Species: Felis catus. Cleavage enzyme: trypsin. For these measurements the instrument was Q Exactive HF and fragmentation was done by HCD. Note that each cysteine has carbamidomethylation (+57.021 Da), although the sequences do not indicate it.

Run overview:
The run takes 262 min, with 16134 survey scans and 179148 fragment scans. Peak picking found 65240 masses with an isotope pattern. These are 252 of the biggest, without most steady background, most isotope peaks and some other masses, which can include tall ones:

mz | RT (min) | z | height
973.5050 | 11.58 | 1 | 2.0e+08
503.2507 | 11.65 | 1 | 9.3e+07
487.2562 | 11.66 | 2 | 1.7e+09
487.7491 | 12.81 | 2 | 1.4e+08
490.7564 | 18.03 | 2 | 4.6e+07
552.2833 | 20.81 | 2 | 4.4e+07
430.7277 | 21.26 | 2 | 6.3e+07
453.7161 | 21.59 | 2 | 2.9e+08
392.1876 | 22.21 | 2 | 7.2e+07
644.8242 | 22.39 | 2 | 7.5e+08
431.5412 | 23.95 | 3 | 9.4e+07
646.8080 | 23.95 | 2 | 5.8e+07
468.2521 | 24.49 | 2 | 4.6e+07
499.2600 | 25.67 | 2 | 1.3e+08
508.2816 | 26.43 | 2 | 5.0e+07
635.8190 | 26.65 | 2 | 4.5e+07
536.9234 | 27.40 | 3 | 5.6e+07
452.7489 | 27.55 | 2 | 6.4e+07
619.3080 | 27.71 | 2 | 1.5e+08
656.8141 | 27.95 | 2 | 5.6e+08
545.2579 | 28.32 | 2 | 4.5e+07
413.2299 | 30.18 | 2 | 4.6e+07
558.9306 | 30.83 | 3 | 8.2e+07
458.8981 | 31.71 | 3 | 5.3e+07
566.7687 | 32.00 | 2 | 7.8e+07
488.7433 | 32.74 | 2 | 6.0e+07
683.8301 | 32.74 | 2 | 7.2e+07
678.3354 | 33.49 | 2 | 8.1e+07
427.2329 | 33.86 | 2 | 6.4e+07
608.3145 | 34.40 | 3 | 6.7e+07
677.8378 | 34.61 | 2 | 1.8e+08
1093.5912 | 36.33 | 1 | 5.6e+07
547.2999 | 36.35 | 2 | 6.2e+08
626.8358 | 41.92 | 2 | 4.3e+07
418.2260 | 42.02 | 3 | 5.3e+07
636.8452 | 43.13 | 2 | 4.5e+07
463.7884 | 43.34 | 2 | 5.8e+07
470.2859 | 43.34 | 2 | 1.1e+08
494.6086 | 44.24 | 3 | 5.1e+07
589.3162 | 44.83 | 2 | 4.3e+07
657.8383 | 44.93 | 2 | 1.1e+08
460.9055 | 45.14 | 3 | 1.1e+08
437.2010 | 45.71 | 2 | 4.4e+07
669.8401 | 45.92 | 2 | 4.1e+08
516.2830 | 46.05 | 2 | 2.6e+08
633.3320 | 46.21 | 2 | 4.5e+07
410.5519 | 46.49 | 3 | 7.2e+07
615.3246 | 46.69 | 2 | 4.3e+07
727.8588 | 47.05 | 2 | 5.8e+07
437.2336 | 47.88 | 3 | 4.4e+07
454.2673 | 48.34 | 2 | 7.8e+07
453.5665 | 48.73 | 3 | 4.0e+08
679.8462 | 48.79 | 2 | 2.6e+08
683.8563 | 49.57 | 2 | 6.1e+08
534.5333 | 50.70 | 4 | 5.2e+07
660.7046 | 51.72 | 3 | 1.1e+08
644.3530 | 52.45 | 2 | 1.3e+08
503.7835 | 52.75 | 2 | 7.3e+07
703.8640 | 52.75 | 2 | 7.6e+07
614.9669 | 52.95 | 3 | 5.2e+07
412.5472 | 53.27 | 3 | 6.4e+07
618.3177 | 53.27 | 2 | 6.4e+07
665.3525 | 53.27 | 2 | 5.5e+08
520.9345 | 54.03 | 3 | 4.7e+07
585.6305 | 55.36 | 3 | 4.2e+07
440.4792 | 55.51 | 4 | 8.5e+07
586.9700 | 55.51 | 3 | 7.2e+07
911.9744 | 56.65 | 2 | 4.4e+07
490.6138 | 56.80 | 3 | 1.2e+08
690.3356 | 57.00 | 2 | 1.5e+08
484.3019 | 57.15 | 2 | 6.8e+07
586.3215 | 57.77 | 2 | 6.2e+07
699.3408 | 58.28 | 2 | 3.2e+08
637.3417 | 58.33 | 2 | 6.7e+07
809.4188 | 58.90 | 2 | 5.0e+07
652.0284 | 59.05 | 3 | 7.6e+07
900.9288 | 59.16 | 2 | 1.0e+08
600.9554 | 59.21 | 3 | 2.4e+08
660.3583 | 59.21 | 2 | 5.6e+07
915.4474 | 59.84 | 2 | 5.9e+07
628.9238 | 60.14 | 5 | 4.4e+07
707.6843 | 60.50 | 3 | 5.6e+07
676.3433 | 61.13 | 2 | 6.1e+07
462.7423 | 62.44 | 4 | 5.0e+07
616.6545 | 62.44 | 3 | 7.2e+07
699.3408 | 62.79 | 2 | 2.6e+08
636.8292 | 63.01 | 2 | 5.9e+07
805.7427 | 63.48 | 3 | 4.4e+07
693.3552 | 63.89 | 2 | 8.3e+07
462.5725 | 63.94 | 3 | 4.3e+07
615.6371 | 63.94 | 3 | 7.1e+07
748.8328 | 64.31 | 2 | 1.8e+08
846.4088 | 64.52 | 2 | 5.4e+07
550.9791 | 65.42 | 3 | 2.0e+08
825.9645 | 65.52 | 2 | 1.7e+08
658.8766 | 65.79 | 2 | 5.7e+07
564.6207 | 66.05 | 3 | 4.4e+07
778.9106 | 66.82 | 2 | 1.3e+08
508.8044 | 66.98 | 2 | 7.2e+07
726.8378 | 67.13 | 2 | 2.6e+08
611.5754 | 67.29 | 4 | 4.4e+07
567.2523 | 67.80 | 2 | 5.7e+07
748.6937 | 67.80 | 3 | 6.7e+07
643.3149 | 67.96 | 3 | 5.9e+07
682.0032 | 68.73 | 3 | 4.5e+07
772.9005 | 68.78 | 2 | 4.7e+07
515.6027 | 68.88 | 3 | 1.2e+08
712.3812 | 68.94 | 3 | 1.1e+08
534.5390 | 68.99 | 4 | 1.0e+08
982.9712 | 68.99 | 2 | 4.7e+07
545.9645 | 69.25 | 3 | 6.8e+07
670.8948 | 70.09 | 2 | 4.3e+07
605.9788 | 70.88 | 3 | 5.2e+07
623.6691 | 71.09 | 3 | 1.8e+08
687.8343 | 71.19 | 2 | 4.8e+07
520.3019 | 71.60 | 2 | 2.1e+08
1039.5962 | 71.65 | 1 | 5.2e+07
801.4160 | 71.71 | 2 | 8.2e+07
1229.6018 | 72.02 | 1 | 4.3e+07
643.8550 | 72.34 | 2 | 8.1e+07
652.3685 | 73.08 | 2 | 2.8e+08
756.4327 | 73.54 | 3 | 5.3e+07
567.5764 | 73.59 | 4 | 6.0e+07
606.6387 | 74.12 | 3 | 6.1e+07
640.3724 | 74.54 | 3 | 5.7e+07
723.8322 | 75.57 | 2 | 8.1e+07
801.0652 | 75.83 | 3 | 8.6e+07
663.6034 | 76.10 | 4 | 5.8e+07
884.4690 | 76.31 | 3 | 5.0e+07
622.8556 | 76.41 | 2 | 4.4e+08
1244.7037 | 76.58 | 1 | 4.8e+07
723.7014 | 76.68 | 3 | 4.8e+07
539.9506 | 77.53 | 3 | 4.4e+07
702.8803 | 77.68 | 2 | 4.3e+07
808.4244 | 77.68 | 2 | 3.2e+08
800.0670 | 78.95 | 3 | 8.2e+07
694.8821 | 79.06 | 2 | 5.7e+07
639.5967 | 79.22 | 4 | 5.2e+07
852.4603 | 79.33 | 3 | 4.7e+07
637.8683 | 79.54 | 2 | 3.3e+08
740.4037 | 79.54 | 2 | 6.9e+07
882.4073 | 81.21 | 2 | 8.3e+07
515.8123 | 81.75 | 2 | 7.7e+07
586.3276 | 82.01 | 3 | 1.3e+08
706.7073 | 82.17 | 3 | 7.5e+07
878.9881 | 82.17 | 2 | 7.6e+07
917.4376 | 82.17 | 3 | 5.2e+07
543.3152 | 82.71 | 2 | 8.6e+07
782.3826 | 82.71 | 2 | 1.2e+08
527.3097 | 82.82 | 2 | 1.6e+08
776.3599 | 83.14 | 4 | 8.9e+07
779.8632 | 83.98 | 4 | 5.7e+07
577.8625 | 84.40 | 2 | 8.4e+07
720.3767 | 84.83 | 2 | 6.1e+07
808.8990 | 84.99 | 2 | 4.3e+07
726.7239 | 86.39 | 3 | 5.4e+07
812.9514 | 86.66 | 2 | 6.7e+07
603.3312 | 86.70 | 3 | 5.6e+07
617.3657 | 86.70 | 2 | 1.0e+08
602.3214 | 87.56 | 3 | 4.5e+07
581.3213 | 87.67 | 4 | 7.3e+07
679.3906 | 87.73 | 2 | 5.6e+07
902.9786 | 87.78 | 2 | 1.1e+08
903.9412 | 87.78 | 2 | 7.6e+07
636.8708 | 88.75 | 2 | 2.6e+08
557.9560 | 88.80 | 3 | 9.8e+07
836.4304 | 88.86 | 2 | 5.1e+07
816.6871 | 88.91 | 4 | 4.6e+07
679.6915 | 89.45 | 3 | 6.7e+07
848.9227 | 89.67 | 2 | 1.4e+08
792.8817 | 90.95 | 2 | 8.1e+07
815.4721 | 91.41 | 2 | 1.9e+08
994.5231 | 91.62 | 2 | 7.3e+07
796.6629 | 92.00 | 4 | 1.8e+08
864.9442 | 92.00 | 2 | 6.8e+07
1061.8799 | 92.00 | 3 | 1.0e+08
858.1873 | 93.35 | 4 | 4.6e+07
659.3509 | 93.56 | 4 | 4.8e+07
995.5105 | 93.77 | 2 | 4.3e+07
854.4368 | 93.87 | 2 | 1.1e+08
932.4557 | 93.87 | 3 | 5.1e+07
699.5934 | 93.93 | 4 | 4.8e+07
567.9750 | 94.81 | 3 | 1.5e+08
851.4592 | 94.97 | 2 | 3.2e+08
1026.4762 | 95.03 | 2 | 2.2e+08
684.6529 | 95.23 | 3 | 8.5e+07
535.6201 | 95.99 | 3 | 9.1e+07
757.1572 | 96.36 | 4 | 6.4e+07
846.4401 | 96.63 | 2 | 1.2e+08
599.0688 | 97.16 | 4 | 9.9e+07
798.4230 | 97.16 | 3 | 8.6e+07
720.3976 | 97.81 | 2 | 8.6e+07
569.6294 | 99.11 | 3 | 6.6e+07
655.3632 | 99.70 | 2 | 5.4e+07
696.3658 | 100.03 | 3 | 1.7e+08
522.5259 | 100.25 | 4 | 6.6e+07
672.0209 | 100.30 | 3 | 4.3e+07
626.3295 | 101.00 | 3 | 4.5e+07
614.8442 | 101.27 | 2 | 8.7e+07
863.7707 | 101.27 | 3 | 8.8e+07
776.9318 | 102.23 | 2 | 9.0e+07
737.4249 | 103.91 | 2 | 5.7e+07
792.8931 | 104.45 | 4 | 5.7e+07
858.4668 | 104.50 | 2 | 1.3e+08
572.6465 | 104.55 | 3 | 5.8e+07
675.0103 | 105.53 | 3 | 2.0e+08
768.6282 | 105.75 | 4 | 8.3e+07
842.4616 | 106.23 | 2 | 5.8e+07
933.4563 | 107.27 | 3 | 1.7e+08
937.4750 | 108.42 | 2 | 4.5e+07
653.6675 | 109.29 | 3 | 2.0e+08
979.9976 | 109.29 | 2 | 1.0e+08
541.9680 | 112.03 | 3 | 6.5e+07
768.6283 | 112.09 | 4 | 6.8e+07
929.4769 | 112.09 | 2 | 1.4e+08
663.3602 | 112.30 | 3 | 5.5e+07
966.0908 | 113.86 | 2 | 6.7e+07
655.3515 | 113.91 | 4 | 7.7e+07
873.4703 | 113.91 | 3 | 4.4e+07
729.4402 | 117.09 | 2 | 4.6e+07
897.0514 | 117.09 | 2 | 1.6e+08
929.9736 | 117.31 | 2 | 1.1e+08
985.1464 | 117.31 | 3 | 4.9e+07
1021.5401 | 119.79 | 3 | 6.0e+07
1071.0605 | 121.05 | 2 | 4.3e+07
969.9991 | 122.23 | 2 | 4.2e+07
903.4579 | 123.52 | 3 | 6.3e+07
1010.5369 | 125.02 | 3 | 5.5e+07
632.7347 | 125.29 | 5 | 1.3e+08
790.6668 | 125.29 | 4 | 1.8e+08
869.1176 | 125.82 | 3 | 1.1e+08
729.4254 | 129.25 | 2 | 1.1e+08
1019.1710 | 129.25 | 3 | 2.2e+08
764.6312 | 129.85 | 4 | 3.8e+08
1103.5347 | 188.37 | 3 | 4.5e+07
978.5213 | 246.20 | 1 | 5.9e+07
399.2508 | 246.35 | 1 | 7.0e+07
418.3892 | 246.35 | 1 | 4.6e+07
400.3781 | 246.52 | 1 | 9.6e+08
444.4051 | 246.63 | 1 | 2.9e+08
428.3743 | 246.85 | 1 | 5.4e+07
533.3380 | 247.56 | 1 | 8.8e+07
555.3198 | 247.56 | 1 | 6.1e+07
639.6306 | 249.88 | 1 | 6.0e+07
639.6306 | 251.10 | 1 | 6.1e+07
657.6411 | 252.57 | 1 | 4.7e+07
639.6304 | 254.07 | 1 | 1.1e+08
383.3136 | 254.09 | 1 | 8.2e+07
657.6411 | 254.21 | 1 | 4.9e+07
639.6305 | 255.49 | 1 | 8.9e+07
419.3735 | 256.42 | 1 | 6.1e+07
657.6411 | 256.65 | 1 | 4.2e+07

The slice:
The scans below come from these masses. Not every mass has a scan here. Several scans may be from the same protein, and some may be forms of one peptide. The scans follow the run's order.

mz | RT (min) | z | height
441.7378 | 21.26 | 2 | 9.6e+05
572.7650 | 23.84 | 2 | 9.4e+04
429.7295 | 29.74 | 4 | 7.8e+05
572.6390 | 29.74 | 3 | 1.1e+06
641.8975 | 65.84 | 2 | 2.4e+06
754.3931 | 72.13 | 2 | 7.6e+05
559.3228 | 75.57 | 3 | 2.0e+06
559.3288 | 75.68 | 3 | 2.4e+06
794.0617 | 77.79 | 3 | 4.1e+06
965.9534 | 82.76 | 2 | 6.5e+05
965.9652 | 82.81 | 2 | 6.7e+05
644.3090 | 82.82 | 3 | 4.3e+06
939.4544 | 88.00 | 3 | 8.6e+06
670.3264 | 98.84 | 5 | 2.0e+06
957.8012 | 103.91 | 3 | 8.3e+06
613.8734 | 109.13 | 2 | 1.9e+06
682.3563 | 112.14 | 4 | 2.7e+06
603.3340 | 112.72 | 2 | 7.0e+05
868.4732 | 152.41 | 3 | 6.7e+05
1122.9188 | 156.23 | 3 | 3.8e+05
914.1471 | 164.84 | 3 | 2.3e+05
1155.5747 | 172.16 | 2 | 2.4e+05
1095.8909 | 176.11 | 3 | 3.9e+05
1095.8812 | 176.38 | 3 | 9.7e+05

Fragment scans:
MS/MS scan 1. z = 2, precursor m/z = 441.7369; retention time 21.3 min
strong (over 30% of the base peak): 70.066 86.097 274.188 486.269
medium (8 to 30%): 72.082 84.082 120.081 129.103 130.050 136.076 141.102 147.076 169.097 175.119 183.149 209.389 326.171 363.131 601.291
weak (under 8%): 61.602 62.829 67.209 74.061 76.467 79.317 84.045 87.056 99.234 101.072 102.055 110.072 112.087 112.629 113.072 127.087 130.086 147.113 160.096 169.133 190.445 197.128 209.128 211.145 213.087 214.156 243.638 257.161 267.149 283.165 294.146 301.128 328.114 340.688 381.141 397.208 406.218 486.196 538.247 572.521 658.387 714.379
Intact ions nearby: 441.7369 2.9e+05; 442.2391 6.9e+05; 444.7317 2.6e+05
Candidate: APLDPDVR
Assignment confidence: almost certain, 99%
Peak assignments: immonium P at 70.07 | y2 at 274.19 | y4 at 486.27 | immonium L/I at 86.10 | a2 at 141.10 | int. PL-28 at 183.15 | b2 at 169.10 | y1 at 175.12 | int. PLD at 326.17 | immonium V at 72.08 | y5 at 601.29 | int. PL at 211.15 | y6 at 714.38 | y7^2 at 406.22 | b4 at 397.21 | immonium R-17 at 112.09 | int. DP at 213.09 | y4^2 at 243.64 | int. PLDPD at 538.25 | int. DPD at 328.11 | y2-17 at 257.16

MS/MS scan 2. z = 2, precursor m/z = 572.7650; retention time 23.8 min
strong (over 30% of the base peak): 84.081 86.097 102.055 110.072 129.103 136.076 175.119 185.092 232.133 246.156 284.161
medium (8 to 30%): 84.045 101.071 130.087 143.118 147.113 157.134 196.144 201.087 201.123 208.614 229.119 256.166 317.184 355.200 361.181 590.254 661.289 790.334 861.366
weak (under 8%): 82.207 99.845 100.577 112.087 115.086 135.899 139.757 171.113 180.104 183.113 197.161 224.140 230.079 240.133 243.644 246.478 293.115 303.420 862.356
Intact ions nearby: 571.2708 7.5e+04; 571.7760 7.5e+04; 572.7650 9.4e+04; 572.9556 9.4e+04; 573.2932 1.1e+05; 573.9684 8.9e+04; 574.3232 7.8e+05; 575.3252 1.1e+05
Candidate: [Acetyl]-AAVAEAGGDDAR
Assignment confidence: almost certain, 99%
Peak assignments: y2 at 246.16 | b3 at 284.16 | y1 at 175.12 | immonium E at 102.06 | b2 at 185.09 | y6 at 590.25 | y9 at 861.37 | y7 at 661.29 | immonium E-18 at 84.05 | y8 at 790.33 | y3 at 361.18 | a3 at 256.17 | b4 at 355.20 | int. GGD at 230.08 | immonium R-17 at 112.09

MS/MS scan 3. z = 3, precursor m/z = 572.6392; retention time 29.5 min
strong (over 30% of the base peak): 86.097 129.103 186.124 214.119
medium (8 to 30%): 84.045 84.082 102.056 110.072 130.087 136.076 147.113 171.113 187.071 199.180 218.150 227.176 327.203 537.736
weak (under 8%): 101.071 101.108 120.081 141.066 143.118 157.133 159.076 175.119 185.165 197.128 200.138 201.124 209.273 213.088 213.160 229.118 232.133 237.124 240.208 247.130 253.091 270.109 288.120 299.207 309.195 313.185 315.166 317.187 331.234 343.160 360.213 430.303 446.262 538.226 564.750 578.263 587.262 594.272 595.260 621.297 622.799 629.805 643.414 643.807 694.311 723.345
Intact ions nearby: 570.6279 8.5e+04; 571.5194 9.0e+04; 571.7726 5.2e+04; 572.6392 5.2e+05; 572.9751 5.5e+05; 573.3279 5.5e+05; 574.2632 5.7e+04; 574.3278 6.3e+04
Candidate: LGETYKDHENVVIAK
Assignment confidence: almost certain, 99%
Peak assignments: immonium L/I at 86.10 | int. NV at 214.12 | y1-18 at 129.10 | int. NV-28 at 186.12 | immonium K-17 at 84.08 | y2 at 218.15 | y1 at 147.11 | y1-17 at 130.09 | b2 at 171.11 | immonium H at 110.07 | immonium Y at 136.08 | immonium E at 102.06 | int. GE at 187.07 | immonium E-18 at 84.05 | y3 at 331.23 | a2 at 143.12 | int. GE-28 at 159.08 | b10^2 at 594.27 | int. VI-28 at 185.17 | int. GET-18 at 270.11 | int. ENV at 343.16 | y2-18 at 200.14 | int. GET at 288.12 | int. VI at 213.16 | y8-18^2 at 446.26 | immonium K at 101.11 | b11^2 at 643.81 | int. NVV at 313.19 | y4 at 430.30 | int. DH at 253.09 | y6 at 643.41 | y2-17 at 201.12

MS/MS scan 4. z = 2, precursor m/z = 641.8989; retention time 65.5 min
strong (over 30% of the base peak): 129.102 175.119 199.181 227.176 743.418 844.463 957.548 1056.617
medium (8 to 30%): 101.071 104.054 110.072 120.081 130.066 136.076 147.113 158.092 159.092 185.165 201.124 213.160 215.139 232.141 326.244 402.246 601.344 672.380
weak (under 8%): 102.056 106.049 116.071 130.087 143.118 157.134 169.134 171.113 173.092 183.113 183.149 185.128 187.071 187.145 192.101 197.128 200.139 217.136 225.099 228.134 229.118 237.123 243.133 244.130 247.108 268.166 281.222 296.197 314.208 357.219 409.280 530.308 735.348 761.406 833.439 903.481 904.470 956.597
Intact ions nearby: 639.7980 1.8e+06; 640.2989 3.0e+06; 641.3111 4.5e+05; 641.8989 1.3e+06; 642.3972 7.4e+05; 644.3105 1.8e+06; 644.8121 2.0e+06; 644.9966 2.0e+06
Candidate: IIVLTAAAQGIGR
Assignment confidence: almost certain, 99%
Peak assignments: b2 at 227.18 | a2 at 199.18 | y9 at 844.46 | y10 at 957.55 | y11 at 1056.62 | y1 at 175.12 | y8 at 743.42 | int. IV-28 at 185.17 | b3 at 326.24 | y7 at 672.38 | int. IV at 213.16 | y6 at 601.34 | y4 at 402.25 | int. LT at 215.14 | y2 at 232.14 | immonium Q at 101.07 | y1-17 at 158.09 | y5 at 530.31 | int. LT-28 at 187.15 | int. VLT-18 at 296.20 | int. LT-18 at 197.13 | int. GIG at 228.13 | int. VLT at 314.21 | int. TA at 173.09 | int. TAA at 244.13 | int. GI-28 at 143.12 | int. GI at 171.11

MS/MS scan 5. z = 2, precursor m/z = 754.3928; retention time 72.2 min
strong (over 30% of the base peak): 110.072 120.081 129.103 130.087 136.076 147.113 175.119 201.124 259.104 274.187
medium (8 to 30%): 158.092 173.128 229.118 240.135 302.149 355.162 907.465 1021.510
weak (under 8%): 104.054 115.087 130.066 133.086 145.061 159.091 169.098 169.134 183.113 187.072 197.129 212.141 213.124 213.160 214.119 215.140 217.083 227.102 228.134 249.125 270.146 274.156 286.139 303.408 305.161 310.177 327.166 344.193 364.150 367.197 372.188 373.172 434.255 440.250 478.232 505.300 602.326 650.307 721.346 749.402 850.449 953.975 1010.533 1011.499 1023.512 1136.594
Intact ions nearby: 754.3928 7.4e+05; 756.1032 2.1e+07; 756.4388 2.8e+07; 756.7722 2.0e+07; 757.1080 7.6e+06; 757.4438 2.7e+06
Candidate: SGNIINMSSVASSLK
Assignment confidence: almost certain, 99%
Peak assignments: y1-18 at 129.10 | y1 at 147.11 | b3 at 259.10 | y1-17 at 130.09 | b4-17 at 355.16 | a4 at 344.19 | y11 at 1136.59 | b4 at 372.19 | b2 at 145.06 | immonium M at 104.05 | y10 at 1023.51 | y5 at 505.30

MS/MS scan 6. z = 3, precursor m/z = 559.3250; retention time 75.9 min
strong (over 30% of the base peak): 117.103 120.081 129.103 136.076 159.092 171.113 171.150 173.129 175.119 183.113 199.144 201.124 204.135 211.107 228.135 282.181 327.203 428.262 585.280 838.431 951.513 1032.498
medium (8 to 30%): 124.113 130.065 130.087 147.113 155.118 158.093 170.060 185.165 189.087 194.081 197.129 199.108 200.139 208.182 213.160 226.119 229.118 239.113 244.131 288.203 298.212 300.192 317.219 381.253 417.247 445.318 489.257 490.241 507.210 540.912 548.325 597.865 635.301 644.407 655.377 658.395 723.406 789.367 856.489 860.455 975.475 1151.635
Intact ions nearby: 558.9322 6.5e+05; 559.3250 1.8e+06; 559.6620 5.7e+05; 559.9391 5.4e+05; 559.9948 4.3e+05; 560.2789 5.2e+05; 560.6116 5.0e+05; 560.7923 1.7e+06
Candidate: VQVVVTVLDYDKIGK
Assignment confidence: more likely than not, 65%
Also possible: VQVVVTVLDYDKLGK [less likely, 30%]
The sequence fits with Ile and with Leu.
Peak assignments (best match): b2 at 228.14 | y1-18 at 129.10 | immonium Y at 136.08 | y8 at 951.51 | b2-17 at 211.11 | y7 at 838.43 | y2 at 204.14 | b3 at 327.20 | y6 at 723.41 | y4 at 445.32 | a2 at 200.14 | y1 at 147.11 | y10 at 1151.64 | y3 at 317.22 | y3-17 at 300.19 | y1-17 at 130.09 | int. VVV at 298.21 | int. LDYD at 507.21

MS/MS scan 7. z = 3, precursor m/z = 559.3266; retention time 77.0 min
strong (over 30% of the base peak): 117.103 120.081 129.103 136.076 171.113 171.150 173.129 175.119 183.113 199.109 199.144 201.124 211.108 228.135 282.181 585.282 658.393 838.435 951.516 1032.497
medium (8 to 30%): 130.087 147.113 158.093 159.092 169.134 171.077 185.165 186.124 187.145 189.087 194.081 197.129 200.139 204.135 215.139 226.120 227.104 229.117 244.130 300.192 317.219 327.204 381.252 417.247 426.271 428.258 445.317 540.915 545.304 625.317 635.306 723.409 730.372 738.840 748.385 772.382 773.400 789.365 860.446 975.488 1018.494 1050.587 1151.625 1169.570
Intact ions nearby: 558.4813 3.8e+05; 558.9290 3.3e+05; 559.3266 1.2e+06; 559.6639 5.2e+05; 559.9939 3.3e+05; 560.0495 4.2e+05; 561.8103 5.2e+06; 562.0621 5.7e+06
Candidate: VQVVVTVLDYDKIGK
Assignment confidence: more likely than not, 65%
Also possible: VQVVVTVLDYDKLGK [less likely, 30%]
The sequence fits with Ile and with Leu.
Peak assignments (best match): y1-18 at 129.10 | b2 at 228.14 | immonium Y at 136.08 | b2-17 at 211.11 | y8 at 951.52 | y7 at 838.44 | y1 at 147.11 | y2 at 204.14 | b3 at 327.20 | a2 at 200.14 | y6 at 723.41 | y4 at 445.32 | y1-17 at 130.09 | y3 at 317.22 | y10 at 1151.63 | y9 at 1050.59 | y3-17 at 300.19 | b4 at 426.27 | y2-18 at 186.12

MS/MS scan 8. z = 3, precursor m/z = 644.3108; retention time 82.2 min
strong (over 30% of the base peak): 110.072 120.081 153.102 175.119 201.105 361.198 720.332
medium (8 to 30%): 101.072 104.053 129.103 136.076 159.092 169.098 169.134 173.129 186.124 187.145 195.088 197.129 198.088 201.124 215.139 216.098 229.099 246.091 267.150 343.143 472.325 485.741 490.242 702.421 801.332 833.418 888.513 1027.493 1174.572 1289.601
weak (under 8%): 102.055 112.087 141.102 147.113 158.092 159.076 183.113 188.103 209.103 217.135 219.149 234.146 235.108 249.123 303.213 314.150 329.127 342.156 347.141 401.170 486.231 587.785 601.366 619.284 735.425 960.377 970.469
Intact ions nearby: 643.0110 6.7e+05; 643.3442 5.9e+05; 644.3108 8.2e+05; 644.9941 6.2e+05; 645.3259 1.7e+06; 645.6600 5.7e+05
Candidate: VPMNTVDFGHITEEWR
Assignment confidence: almost certain, 99%
Peak assignments: immonium F at 120.08 | immonium H at 110.07 | y5 at 720.33 | y1 at 175.12 | y2 at 361.20 | int. PM-28 at 201.11 | y6 at 833.42 | y8 at 1027.49 | b2 at 197.13 | a2 at 169.13 | immonium M at 104.05 | y10 at 1289.60 | int. NT at 216.10 | int. PM at 229.10 | int. TV-28 at 173.13 | y9 at 1174.57 | immonium W at 159.09 | int. MN at 246.09 | y3 at 490.24 | int. PMN at 343.14 | int. TV at 201.12 | int. IT at 215.14 | y7^2 at 485.74 | int. GH at 195.09 | int. NT-18 at 198.09 | int. IT-28 at 187.15 | y7 at 970.47 | int. MNT at 347.14 | y9^2 at 587.79 | int. FGH at 342.16 | immonium E at 102.06 | y1-17 at 158.09 | immonium R-17 at 112.09 | y4 at 619.28 | int. TV-18 at 183.11 | int. MNT-18 at 329.13 | int. NT-28 at 188.10

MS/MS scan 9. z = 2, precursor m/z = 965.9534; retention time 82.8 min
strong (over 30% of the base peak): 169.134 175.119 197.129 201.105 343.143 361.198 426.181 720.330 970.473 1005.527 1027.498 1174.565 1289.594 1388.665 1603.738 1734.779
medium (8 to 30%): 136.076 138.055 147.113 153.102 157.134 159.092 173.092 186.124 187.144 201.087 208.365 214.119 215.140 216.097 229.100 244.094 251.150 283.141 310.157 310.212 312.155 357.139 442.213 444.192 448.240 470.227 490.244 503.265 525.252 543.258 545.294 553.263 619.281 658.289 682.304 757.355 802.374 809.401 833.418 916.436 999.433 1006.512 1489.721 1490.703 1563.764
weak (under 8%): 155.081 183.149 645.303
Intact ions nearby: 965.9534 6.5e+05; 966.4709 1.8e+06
The same neutral mass as scan 8, in a different charge state. Recurring here: that scan's y3, y4, y5, y6, y7, y8, y9 and y10.
Candidate: VPMNTVDFGHITEEWR
Assignment confidence: almost certain, 99%
Peak assignments: y10 at 1289.59 | y9 at 1174.57 | b2 at 197.13 | y2 at 361.20 | y8 at 1027.50 | int. PMN at 343.14 | y1 at 175.12 | a2 at 169.13 | y5 at 720.33 | y11 at 1388.67 | y13 at 1603.74 | y14 at 1734.78 | int. PM-28 at 201.11 | y7 at 970.47 | y12 at 1489.72 | y3 at 490.24 | y6 at 833.42 | int. PM at 229.10 | int. PMNT at 444.19 | int. IT at 215.14 | y15^2 at 916.44 | int. PMNTVD at 658.29 | b5-18 at 525.25 | int. NT at 216.10 | b3-18 at 310.16 | int. IT-28 at 187.14 | b4 at 442.21 | b7 at 757.36 | b5 at 543.26 | y4 at 619.28 | int. HI at 251.15 | immonium W at 159.09 | y13^2 at 802.37 | y10^2 at 645.30

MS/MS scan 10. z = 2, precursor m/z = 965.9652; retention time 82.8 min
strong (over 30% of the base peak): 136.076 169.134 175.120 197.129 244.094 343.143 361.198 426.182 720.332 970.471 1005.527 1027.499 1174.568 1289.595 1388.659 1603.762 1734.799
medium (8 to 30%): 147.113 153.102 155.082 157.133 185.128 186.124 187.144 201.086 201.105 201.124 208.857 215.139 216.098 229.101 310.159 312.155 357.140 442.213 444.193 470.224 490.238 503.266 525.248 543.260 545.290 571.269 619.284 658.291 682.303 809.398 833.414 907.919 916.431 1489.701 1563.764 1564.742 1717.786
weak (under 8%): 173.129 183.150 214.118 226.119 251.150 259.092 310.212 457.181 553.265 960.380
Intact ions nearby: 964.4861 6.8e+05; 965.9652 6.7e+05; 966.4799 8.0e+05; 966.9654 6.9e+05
Same neutral mass as scan 8, at another charge. The peaks in common include scan 8's y3, y4, y5, y6, y7, y8, y9 and y10.
Candidate: VPMNTVDFGHITEEWR
Assignment confidence: almost certain, 99%
Peak assignments: y9 at 1174.57 | y10 at 1289.60 | b2 at 197.13 | y2 at 361.20 | a2 at 169.13 | y8 at 1027.50 | y1 at 175.12 | int. PMN at 343.14 | y11 at 1388.66 | y14 at 1734.80 | y13 at 1603.76 | y5 at 720.33 | y7 at 970.47 | y3 at 490.24 | y6 at 833.41 | y12 at 1489.70 | int. PM at 229.10 | int. PM-28 at 201.11 | int. IT at 215.14 | int. PMNT at 444.19 | int. NT at 216.10 | b5-18 at 525.25 | y15^2 at 916.43 | b3-18 at 310.16 | b5 at 543.26 | int. PMNTVD at 658.29 | y15-17^2 at 907.92 | y4 at 619.28 | int. IT-28 at 187.14 | b4 at 442.21 | int. TV at 201.12 | y14-17 at 1717.79 | int. HI at 251.15 | int. EE at 259.09 | int. DFGH at 457.18 | int. TV-28 at 173.13

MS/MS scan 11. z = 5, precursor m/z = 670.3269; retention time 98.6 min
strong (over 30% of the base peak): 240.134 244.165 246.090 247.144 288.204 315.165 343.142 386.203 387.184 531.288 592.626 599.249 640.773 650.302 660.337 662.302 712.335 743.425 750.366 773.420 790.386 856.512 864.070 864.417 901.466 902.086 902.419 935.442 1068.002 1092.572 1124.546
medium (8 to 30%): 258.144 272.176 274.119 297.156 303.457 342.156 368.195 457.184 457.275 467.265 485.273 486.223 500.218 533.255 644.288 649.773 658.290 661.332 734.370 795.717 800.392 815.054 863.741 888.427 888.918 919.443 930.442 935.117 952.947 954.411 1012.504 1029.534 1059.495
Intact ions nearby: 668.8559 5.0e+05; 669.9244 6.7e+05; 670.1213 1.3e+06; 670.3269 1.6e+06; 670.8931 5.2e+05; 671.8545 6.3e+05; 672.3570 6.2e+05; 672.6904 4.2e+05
Candidate: VPMNTVDFGHITEEWRDLQSAEKEEQEK isolated at M+2
Assignment confidence: more likely than not, 80%
Also possible: VPMN[Deamidated]TVDFGHITEEWRDLQSAEKEEQEK isolated at M+1 [less likely, 10%]
Deamidation and a 13C precursor both add about 1 Da.
Peak assignments (best match): y17^2 at 1068.00 | y7-17 at 902.42 | y5 at 662.30 | int. NTV at 315.17 | y6 at 790.39 | y14^3 at 592.63 | y18^2 at 1124.55 | y3-17 at 387.18 | y17^3 at 712.34 | y22^3 at 902.09 | y3-18 at 386.20 | y21^3+i at 864.07 | int. PMN at 343.14 | y4 at 533.26 | y2-18 at 258.14 | int. NTV-18 at 297.16 | y7 at 919.44 | y19^3 at 795.72 | int. FGH at 342.16 | int. PMNTVD at 658.29 | y14^2 at 888.43 | y5-18 at 644.29 | y23^3 at 935.12 | y15^2 at 952.95 | y21^3 at 863.74 | y9-18 at 1059.50 | int. DFGH at 457.18

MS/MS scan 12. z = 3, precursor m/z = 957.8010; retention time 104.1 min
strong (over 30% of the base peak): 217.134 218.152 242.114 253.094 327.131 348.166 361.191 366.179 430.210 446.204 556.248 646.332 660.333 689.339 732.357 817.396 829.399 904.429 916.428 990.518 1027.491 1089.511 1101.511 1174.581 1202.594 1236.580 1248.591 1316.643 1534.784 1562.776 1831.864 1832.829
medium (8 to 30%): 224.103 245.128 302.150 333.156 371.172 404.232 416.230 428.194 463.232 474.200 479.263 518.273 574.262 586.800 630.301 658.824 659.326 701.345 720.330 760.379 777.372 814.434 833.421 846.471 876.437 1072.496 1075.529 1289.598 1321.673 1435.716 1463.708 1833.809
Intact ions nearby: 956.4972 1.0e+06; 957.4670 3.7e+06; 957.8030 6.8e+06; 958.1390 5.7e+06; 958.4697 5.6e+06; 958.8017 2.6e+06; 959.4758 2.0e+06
Candidate: HDIIGEFKVPMNTVDFGHITEEWR isolated at M+1
Assignment confidence: highly likely, 90%
Peak assignments: b2 at 253.09 | y9 at 1174.58 | y15 at 1831.86 | b3 at 366.18 | y15^2 at 916.43 | y8 at 1027.49 | b3-18 at 348.17 | y10 at 1289.60 | y5 at 720.33 | y6 at 833.42 | b5-18 at 518.27 | b4 at 479.26

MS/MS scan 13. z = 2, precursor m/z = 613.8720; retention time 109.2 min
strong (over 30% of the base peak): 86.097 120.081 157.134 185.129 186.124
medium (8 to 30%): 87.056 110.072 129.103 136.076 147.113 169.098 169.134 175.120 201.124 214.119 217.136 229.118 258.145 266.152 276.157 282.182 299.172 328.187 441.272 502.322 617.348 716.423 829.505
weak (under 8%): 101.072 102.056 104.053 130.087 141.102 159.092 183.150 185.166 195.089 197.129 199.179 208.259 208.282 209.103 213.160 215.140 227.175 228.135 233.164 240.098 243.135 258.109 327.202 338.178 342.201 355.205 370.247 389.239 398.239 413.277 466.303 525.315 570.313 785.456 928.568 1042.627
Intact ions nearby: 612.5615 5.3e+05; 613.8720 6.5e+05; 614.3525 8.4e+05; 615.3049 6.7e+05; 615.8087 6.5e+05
Candidate: ALNVIVDLLEK
Assignment confidence: almost certain, 99%
Peak assignments: immonium L/I at 86.10 | a2 at 157.13 | b2 at 185.13 | int. NV-28 at 186.12 | b3 at 299.17 | y7 at 829.51 | int. IVD at 328.19 | y1-18 at 129.10 | immonium N at 87.06 | y6 at 716.42 | int. NV at 214.12 | y2 at 276.16 | int. IVDL at 441.27 | y1 at 147.11 | int. DL-28 at 201.12 | int. DL at 229.12 | y4 at 502.32 | y2-18 at 258.15 | y5 at 617.35 | y3 at 389.24 | int. LNV at 327.20 | b4 at 398.24 | int. LE-28 at 215.14 | int. LN at 228.14 | immonium E at 102.06 | int. LE at 243.14 | y9 at 1042.63 | y1-17 at 130.09 | int. VI-28 at 185.17 | a4 at 370.25 | y8 at 928.57 | int. DLL at 342.20 | int. LL-28 at 199.18 | int. VI at 213.16 | int. LL at 227.18

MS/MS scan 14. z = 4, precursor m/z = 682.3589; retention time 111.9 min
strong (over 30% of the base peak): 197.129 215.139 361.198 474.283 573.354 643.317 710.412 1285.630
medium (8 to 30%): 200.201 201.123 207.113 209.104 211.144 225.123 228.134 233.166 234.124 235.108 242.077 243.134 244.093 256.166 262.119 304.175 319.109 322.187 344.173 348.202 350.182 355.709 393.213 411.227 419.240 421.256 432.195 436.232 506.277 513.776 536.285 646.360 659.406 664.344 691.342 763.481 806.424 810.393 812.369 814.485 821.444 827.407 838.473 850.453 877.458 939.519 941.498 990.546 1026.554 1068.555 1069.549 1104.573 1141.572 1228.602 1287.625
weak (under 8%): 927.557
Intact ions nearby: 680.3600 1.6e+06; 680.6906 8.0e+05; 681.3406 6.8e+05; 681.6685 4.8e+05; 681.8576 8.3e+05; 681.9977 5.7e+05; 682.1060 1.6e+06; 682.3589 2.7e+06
Candidate: ELFSPLHALNFGIGSDSTQHVLWR isolated at M+2
Assignment confidence: highly likely, 85%
Also possible: ELFSPLHALN[Deamidated]FGIGSDSTQHVLWR isolated at M+1 [less likely, 5%]
Deamidation and a 13C precursor both add about 1 Da.
Peak assignments (best match): a2 at 215.14 | y3 at 474.28 | y5 at 710.41 | y4 at 573.35 | y11 at 1285.63 | y11^2 at 643.32 | y2 at 361.20 | b2 at 243.13 | int. FS-28 at 207.11 | y8 at 1026.55 | y6 at 838.47 | int. HA at 209.10 | y8^2 at 513.78 | y7 at 939.52 | b9-18 at 990.55 | b2-18 at 225.12 | b7-18 at 806.42 | b10-18 at 1104.57 | int. FS at 235.11 | int. PLH at 348.20 | y9 at 1141.57 | int. PLHA at 419.24 | b8-18 at 877.46 | int. HALN at 436.23 | int. NF-28 at 234.12 | y5^2 at 355.71 | y12-17^2 at 691.34 | int. NF at 262.12 | y6-17^2 at 411.23 | int. LN at 228.13 | y2-17 at 344.17 | int. PL at 211.14 | y6-17 at 821.44 | y10 at 1228.60 | int. LHA at 322.19

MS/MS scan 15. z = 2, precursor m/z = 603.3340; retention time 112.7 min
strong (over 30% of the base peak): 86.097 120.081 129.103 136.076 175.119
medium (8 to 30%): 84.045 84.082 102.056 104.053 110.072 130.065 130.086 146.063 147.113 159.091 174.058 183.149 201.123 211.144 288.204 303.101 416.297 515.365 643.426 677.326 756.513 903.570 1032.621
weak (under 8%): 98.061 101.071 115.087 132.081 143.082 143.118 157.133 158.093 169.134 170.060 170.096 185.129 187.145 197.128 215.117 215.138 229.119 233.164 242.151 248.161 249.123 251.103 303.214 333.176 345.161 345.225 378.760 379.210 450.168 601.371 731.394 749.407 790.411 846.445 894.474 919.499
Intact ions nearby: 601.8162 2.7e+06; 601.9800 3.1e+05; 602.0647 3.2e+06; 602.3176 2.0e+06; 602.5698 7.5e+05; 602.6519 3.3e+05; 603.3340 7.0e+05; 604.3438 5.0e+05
Candidate: [Acetyl]-MEFLQVLKR
Assignment confidence: almost certain, 99%
Peak assignments: immonium L/I at 86.10 | immonium F at 120.08 | y1 at 175.12 | b2 at 303.10 | b1 at 174.06 | immonium E at 102.06 | immonium M at 104.05 | y5 at 643.43 | immonium K-17 at 84.08 | y6 at 756.51 | a1 at 146.06 | immonium E-18 at 84.05 | y7 at 903.57 | y4 at 515.37 | y3 at 416.30 | y8 at 1032.62 | b3 at 450.17 | y1-17 at 158.09 | immonium Q at 101.07 | int. LQ at 242.15 | y2 at 303.21 | y6^2 at 378.76

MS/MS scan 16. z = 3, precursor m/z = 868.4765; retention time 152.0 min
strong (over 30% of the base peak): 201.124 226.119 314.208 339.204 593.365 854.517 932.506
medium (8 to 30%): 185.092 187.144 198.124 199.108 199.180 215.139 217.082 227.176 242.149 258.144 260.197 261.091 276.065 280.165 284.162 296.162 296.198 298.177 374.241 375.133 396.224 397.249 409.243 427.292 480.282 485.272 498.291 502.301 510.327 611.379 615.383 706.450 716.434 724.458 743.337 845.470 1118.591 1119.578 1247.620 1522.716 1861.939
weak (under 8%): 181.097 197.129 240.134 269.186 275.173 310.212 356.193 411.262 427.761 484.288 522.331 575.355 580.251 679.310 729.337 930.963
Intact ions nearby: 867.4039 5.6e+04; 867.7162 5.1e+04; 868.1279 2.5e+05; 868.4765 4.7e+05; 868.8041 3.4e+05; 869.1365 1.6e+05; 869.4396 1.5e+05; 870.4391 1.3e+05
Candidate: SLLLTTIPQIGSMEWSETLQNLK isolated at M+1
Assignment confidence: almost certain, 98%
Peak assignments: int. PQ at 226.12 | b2 at 201.12 | b3 at 314.21 | y8 at 932.51 | int. IPQ at 339.20 | y9 at 1118.59 | y3 at 374.24 | y6 at 716.43 | y4 at 502.30 | y4-17 at 485.27 | b6-18 at 611.38 | int. IGS at 258.14 | y5 at 615.38 | int. SE at 217.08 | b4 at 427.29 | int. LT at 215.14 | y7 at 845.47 | y10 at 1247.62 | int. LL at 227.18 | b5-18 at 510.33 | b7-18 at 724.46 | y13 at 1522.72 | int. PQ-28 at 198.12 | int. LL-28 at 199.18 | int. QI at 242.15 | y2 at 260.20 | int. PQIG at 396.22 | int. LT-28 at 187.14 | int. ME at 261.09 | b3-18 at 296.20 | int. LQN at 356.19 | int. LT-18 at 197.13 | int. IGS-18 at 240.13 | y4-18 at 484.29 | y16^2 at 930.96

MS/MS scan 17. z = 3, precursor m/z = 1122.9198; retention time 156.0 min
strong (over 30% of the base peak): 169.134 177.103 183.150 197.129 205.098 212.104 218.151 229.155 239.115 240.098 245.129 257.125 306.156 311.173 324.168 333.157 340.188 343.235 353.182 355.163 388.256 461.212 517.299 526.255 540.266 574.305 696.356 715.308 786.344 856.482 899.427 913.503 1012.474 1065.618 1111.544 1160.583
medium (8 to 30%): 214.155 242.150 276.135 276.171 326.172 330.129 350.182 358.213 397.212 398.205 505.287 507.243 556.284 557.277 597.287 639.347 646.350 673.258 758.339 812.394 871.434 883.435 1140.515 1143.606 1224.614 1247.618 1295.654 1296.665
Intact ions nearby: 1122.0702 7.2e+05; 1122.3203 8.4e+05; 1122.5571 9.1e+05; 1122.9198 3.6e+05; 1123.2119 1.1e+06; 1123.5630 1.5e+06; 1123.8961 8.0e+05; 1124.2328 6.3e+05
Candidate: SVFKPFIFVPNVSQLLDTSSPTFDLEDPVK
Assignment confidence: about even, 60%
Peak assignments: y10 at 1160.58 | y3 at 343.24 | b9 at 1065.62 | y2-17 at 229.16 | b21-18^2 at 1143.61 | y11 at 1247.62

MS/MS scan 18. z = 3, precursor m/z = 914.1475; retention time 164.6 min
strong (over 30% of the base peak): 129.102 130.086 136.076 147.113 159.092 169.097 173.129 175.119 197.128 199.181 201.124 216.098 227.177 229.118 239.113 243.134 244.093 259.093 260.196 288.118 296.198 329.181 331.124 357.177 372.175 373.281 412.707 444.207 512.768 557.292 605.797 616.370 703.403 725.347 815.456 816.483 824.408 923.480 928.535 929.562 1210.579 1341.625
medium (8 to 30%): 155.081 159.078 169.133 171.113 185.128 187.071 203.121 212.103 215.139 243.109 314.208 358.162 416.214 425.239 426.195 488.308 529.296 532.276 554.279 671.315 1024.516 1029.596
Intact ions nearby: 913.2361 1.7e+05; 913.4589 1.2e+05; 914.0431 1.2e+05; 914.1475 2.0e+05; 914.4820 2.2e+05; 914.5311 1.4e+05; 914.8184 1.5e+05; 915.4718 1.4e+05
Candidate: HTIMAGNVVTGEMVEELILSGADIIK
Assignment confidence: almost certain, 99%
Peak assignments: b8 at 824.41 | int. VT at 201.12 | b9 at 923.48 | y1-18 at 129.10 | y1 at 147.11 | int. ILS-18 at 296.20 | b12 at 1210.58 | y6 at 616.37 | y7 at 703.40 | y8 at 816.48 | b12^2 at 605.80 | int. EE at 259.09 | y2 at 260.20 | b7 at 725.35 | y1-17 at 130.09 | int. LI-28 at 199.18 | int. TI-18 at 197.13 | int. EEL at 372.18 | b13 at 1341.63 | int. TGE at 288.12 | y3 at 373.28 | int. SGAD at 331.12 | int. VE at 229.12 | int. VT-28 at 173.13 | y9 at 929.56 | int. GADI at 357.18 | int. LSGA at 329.18 | b2 at 239.11 | int. GAD at 244.09 | int. LI at 227.18 | b8^2 at 412.71 | int. EL at 243.13 | b10^2 at 512.77 | int. SGA at 216.10 | int. ILS at 314.21 | int. GE at 187.07 | int. TI at 215.14 | int. VEE at 358.16 | y4 at 488.31 | int. TG at 159.08 | b10 at 1024.52 | b5 at 554.28 | b13^2 at 671.32 | int. AGN at 243.11 | b11-18^2 at 532.28

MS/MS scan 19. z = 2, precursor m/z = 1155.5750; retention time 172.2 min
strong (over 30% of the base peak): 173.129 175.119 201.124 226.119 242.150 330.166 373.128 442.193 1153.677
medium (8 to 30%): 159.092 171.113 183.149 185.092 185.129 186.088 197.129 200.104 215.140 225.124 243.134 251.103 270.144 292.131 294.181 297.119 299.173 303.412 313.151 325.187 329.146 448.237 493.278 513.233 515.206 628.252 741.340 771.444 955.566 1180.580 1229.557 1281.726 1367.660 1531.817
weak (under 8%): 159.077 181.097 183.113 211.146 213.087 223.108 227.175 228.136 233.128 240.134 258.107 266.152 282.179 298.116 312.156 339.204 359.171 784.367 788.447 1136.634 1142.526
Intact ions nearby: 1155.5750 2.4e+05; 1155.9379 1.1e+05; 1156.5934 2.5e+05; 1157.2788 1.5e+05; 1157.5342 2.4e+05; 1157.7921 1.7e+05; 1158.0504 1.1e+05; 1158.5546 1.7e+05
Candidate: [Acetyl]-AAQEADLESLVTGLYDVQAFK
Assignment confidence: highly likely, 90%
Peak assignments: b4 at 442.19 | b3 at 313.15 | b6 at 628.25 | b2 at 185.09 | b5 at 513.23 | y2 at 294.18 | y4 at 493.28 | b7 at 741.34
Probably mixed in: SIELEWDGPMAVTEYVISYQPTALGGLQLQR/3 at m/z 1155.60, with y1 at 175.12 | b2 at 201.12 | b3 at 330.17 | y7 at 771.44 | y9 at 955.57 | b11 at 1229.56 | y12 at 1281.73 | y14 at 1531.82

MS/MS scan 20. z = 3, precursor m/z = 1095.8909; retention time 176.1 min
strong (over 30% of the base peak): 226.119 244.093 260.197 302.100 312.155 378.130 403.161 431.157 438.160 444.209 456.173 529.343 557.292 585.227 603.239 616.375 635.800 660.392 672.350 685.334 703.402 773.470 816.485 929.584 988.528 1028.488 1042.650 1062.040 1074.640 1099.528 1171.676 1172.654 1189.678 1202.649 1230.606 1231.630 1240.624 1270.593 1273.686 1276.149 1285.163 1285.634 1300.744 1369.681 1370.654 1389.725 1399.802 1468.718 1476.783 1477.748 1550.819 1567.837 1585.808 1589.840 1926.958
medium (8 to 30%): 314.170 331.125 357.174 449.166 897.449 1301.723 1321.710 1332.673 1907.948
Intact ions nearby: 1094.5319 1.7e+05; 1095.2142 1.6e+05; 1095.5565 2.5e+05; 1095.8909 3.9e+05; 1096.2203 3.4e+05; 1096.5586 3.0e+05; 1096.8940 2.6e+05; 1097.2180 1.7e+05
Compared with scan 18, this peptide measures about 545.23 Da heavier. Shared peaks include that scan's y2, y6, y7 and y8. Shifted by that mass, divided by the ion's charge: scan 18's b5 to 1099.53 (b10 here), b7 to 1270.59 (b12 here), b8^2 to 685.33 (b13^2 here), b9 to 1468.72 (b14 here).
Candidate: ATFPEHTIMAGNVVTGEMVEELILSGADIIK
Assignment confidence: almost certain, 99%
Peak assignments: y7 at 703.40 | y8 at 816.49 | y6 at 616.38 | y12 at 1300.74 | b13 at 1369.68 | b12 at 1270.59 | y9 at 929.58 | b14 at 1468.72 | y11 at 1171.68 | b10 at 1099.53 | b13^2 at 685.33 | int. GAD at 244.09 | b12^2 at 635.80 | y2 at 260.20 | y13 at 1399.80 | b9 at 1028.49 | y10 at 1042.65 | b8 at 897.45 | int. SGAD at 331.13

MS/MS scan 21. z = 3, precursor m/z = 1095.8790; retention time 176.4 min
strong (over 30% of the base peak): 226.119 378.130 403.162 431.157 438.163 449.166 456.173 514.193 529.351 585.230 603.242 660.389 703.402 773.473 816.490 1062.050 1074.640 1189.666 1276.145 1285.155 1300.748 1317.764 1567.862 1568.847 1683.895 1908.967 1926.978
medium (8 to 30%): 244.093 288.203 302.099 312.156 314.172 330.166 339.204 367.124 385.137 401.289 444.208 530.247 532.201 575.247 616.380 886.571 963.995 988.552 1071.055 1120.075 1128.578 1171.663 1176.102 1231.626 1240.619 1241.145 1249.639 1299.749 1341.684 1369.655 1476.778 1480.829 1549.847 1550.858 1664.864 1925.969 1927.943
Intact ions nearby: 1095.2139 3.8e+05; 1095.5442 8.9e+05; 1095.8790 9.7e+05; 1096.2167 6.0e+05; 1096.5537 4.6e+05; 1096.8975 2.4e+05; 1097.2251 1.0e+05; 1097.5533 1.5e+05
Same precursor as scan 20 and at about the same time. The peaks in common include that scan's b13, y7, y8 and y12.
Candidate: ATFPEHTIMAGNVVTGEMVEELILSGADIIK
Assignment confidence: about even, 60%
Peak assignments: y7 at 703.40 | y12 at 1300.75 | y8 at 816.49 | b13 at 1369.66

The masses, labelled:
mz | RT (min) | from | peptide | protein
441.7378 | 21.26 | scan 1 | APLDPDVR | PGP
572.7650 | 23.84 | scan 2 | [Acetyl]-AAVAEAGGDDAR | PGP
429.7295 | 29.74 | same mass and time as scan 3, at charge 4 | LGETYKDHENVVIAK | P4HB
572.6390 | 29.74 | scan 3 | LGETYKDHENVVIAK | P4HB
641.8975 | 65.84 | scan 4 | IIVLTAAAQGIGR | BDH2
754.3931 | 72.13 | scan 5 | SGNIINMSSVASSLK | BDH2
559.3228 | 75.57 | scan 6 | VQVVVTVLDYDKIGK (I or L uncertain) | SYT1
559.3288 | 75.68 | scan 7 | VQVVVTVLDYDKIGK (I or L uncertain) | SYT1
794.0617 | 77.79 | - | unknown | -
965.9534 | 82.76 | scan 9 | VPMNTVDFGHITEEWR | SYT1
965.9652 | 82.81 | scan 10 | VPMNTVDFGHITEEWR | SYT1
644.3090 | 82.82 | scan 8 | VPMNTVDFGHITEEWR | SYT1
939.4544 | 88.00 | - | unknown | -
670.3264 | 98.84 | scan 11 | VPMNTVDFGHITEEWRDLQSAEKEEQEK isolated at M+2 (uncertain) | SYT1
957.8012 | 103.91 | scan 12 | HDIIGEFKVPMNTVDFGHITEEWR isolated at M+1 | SYT1
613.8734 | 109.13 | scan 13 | ALNVIVDLLEK | SCRN3
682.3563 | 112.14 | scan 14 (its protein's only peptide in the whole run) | ELFSPLHALNFGIGSDSTQHVLWR isolated at M+2 | SDF2L1 (rests on one peptide)
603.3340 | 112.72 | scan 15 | [Acetyl]-MEFLQVLKR | NDUFA12
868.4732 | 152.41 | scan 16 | SLLLTTIPQIGSMEWSETLQNLK isolated at M+1 | MTAP
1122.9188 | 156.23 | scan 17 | SVFKPFIFVPNVSQLLDTSSPTFDLEDPVK (uncertain) | SCRN3, if the peptide is right
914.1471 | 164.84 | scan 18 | HTIMAGNVVTGEMVEELILSGADIIK | GMPR
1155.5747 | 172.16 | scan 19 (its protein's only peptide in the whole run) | [Acetyl]-AAQEADLESLVTGLYDVQAFK | UMPS (rests on one peptide)
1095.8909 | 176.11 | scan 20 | ATFPEHTIMAGNVVTGEMVEELILSGADIIK | GMPR
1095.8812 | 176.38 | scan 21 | ATFPEHTIMAGNVVTGEMVEELILSGADIIK (uncertain) | GMPR, if the peptide is right

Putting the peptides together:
- Scans 1 and 2: 2 peptides of Glycerol-3-phosphate phosphatase (PGP, A0ABI7WIH8). These scans cover residues 2-13 and 160-167 of its 322 residues.
- Scans 4 and 5: 2 peptides of Dehydrogenase/reductase SDR family member 6 (BDH2, A0ABI8A0G2). These scans cover residues 9-21 and 126-140 of its 242 residues.
- Scans 6, 7, 8, 9, 10, 11 and 12: 4 peptides of Synaptotagmin (SYT1, A0ABI7X330). These scans cover residues 285-320 and 403-417 of its 469 residues.
- Scans 18 and 20: 2 peptides of GMP reductase (GMPR, A0ABI7Z2Y3). These scans cover residues 143-173 of its 341 residues. Scan 21 may belong here too.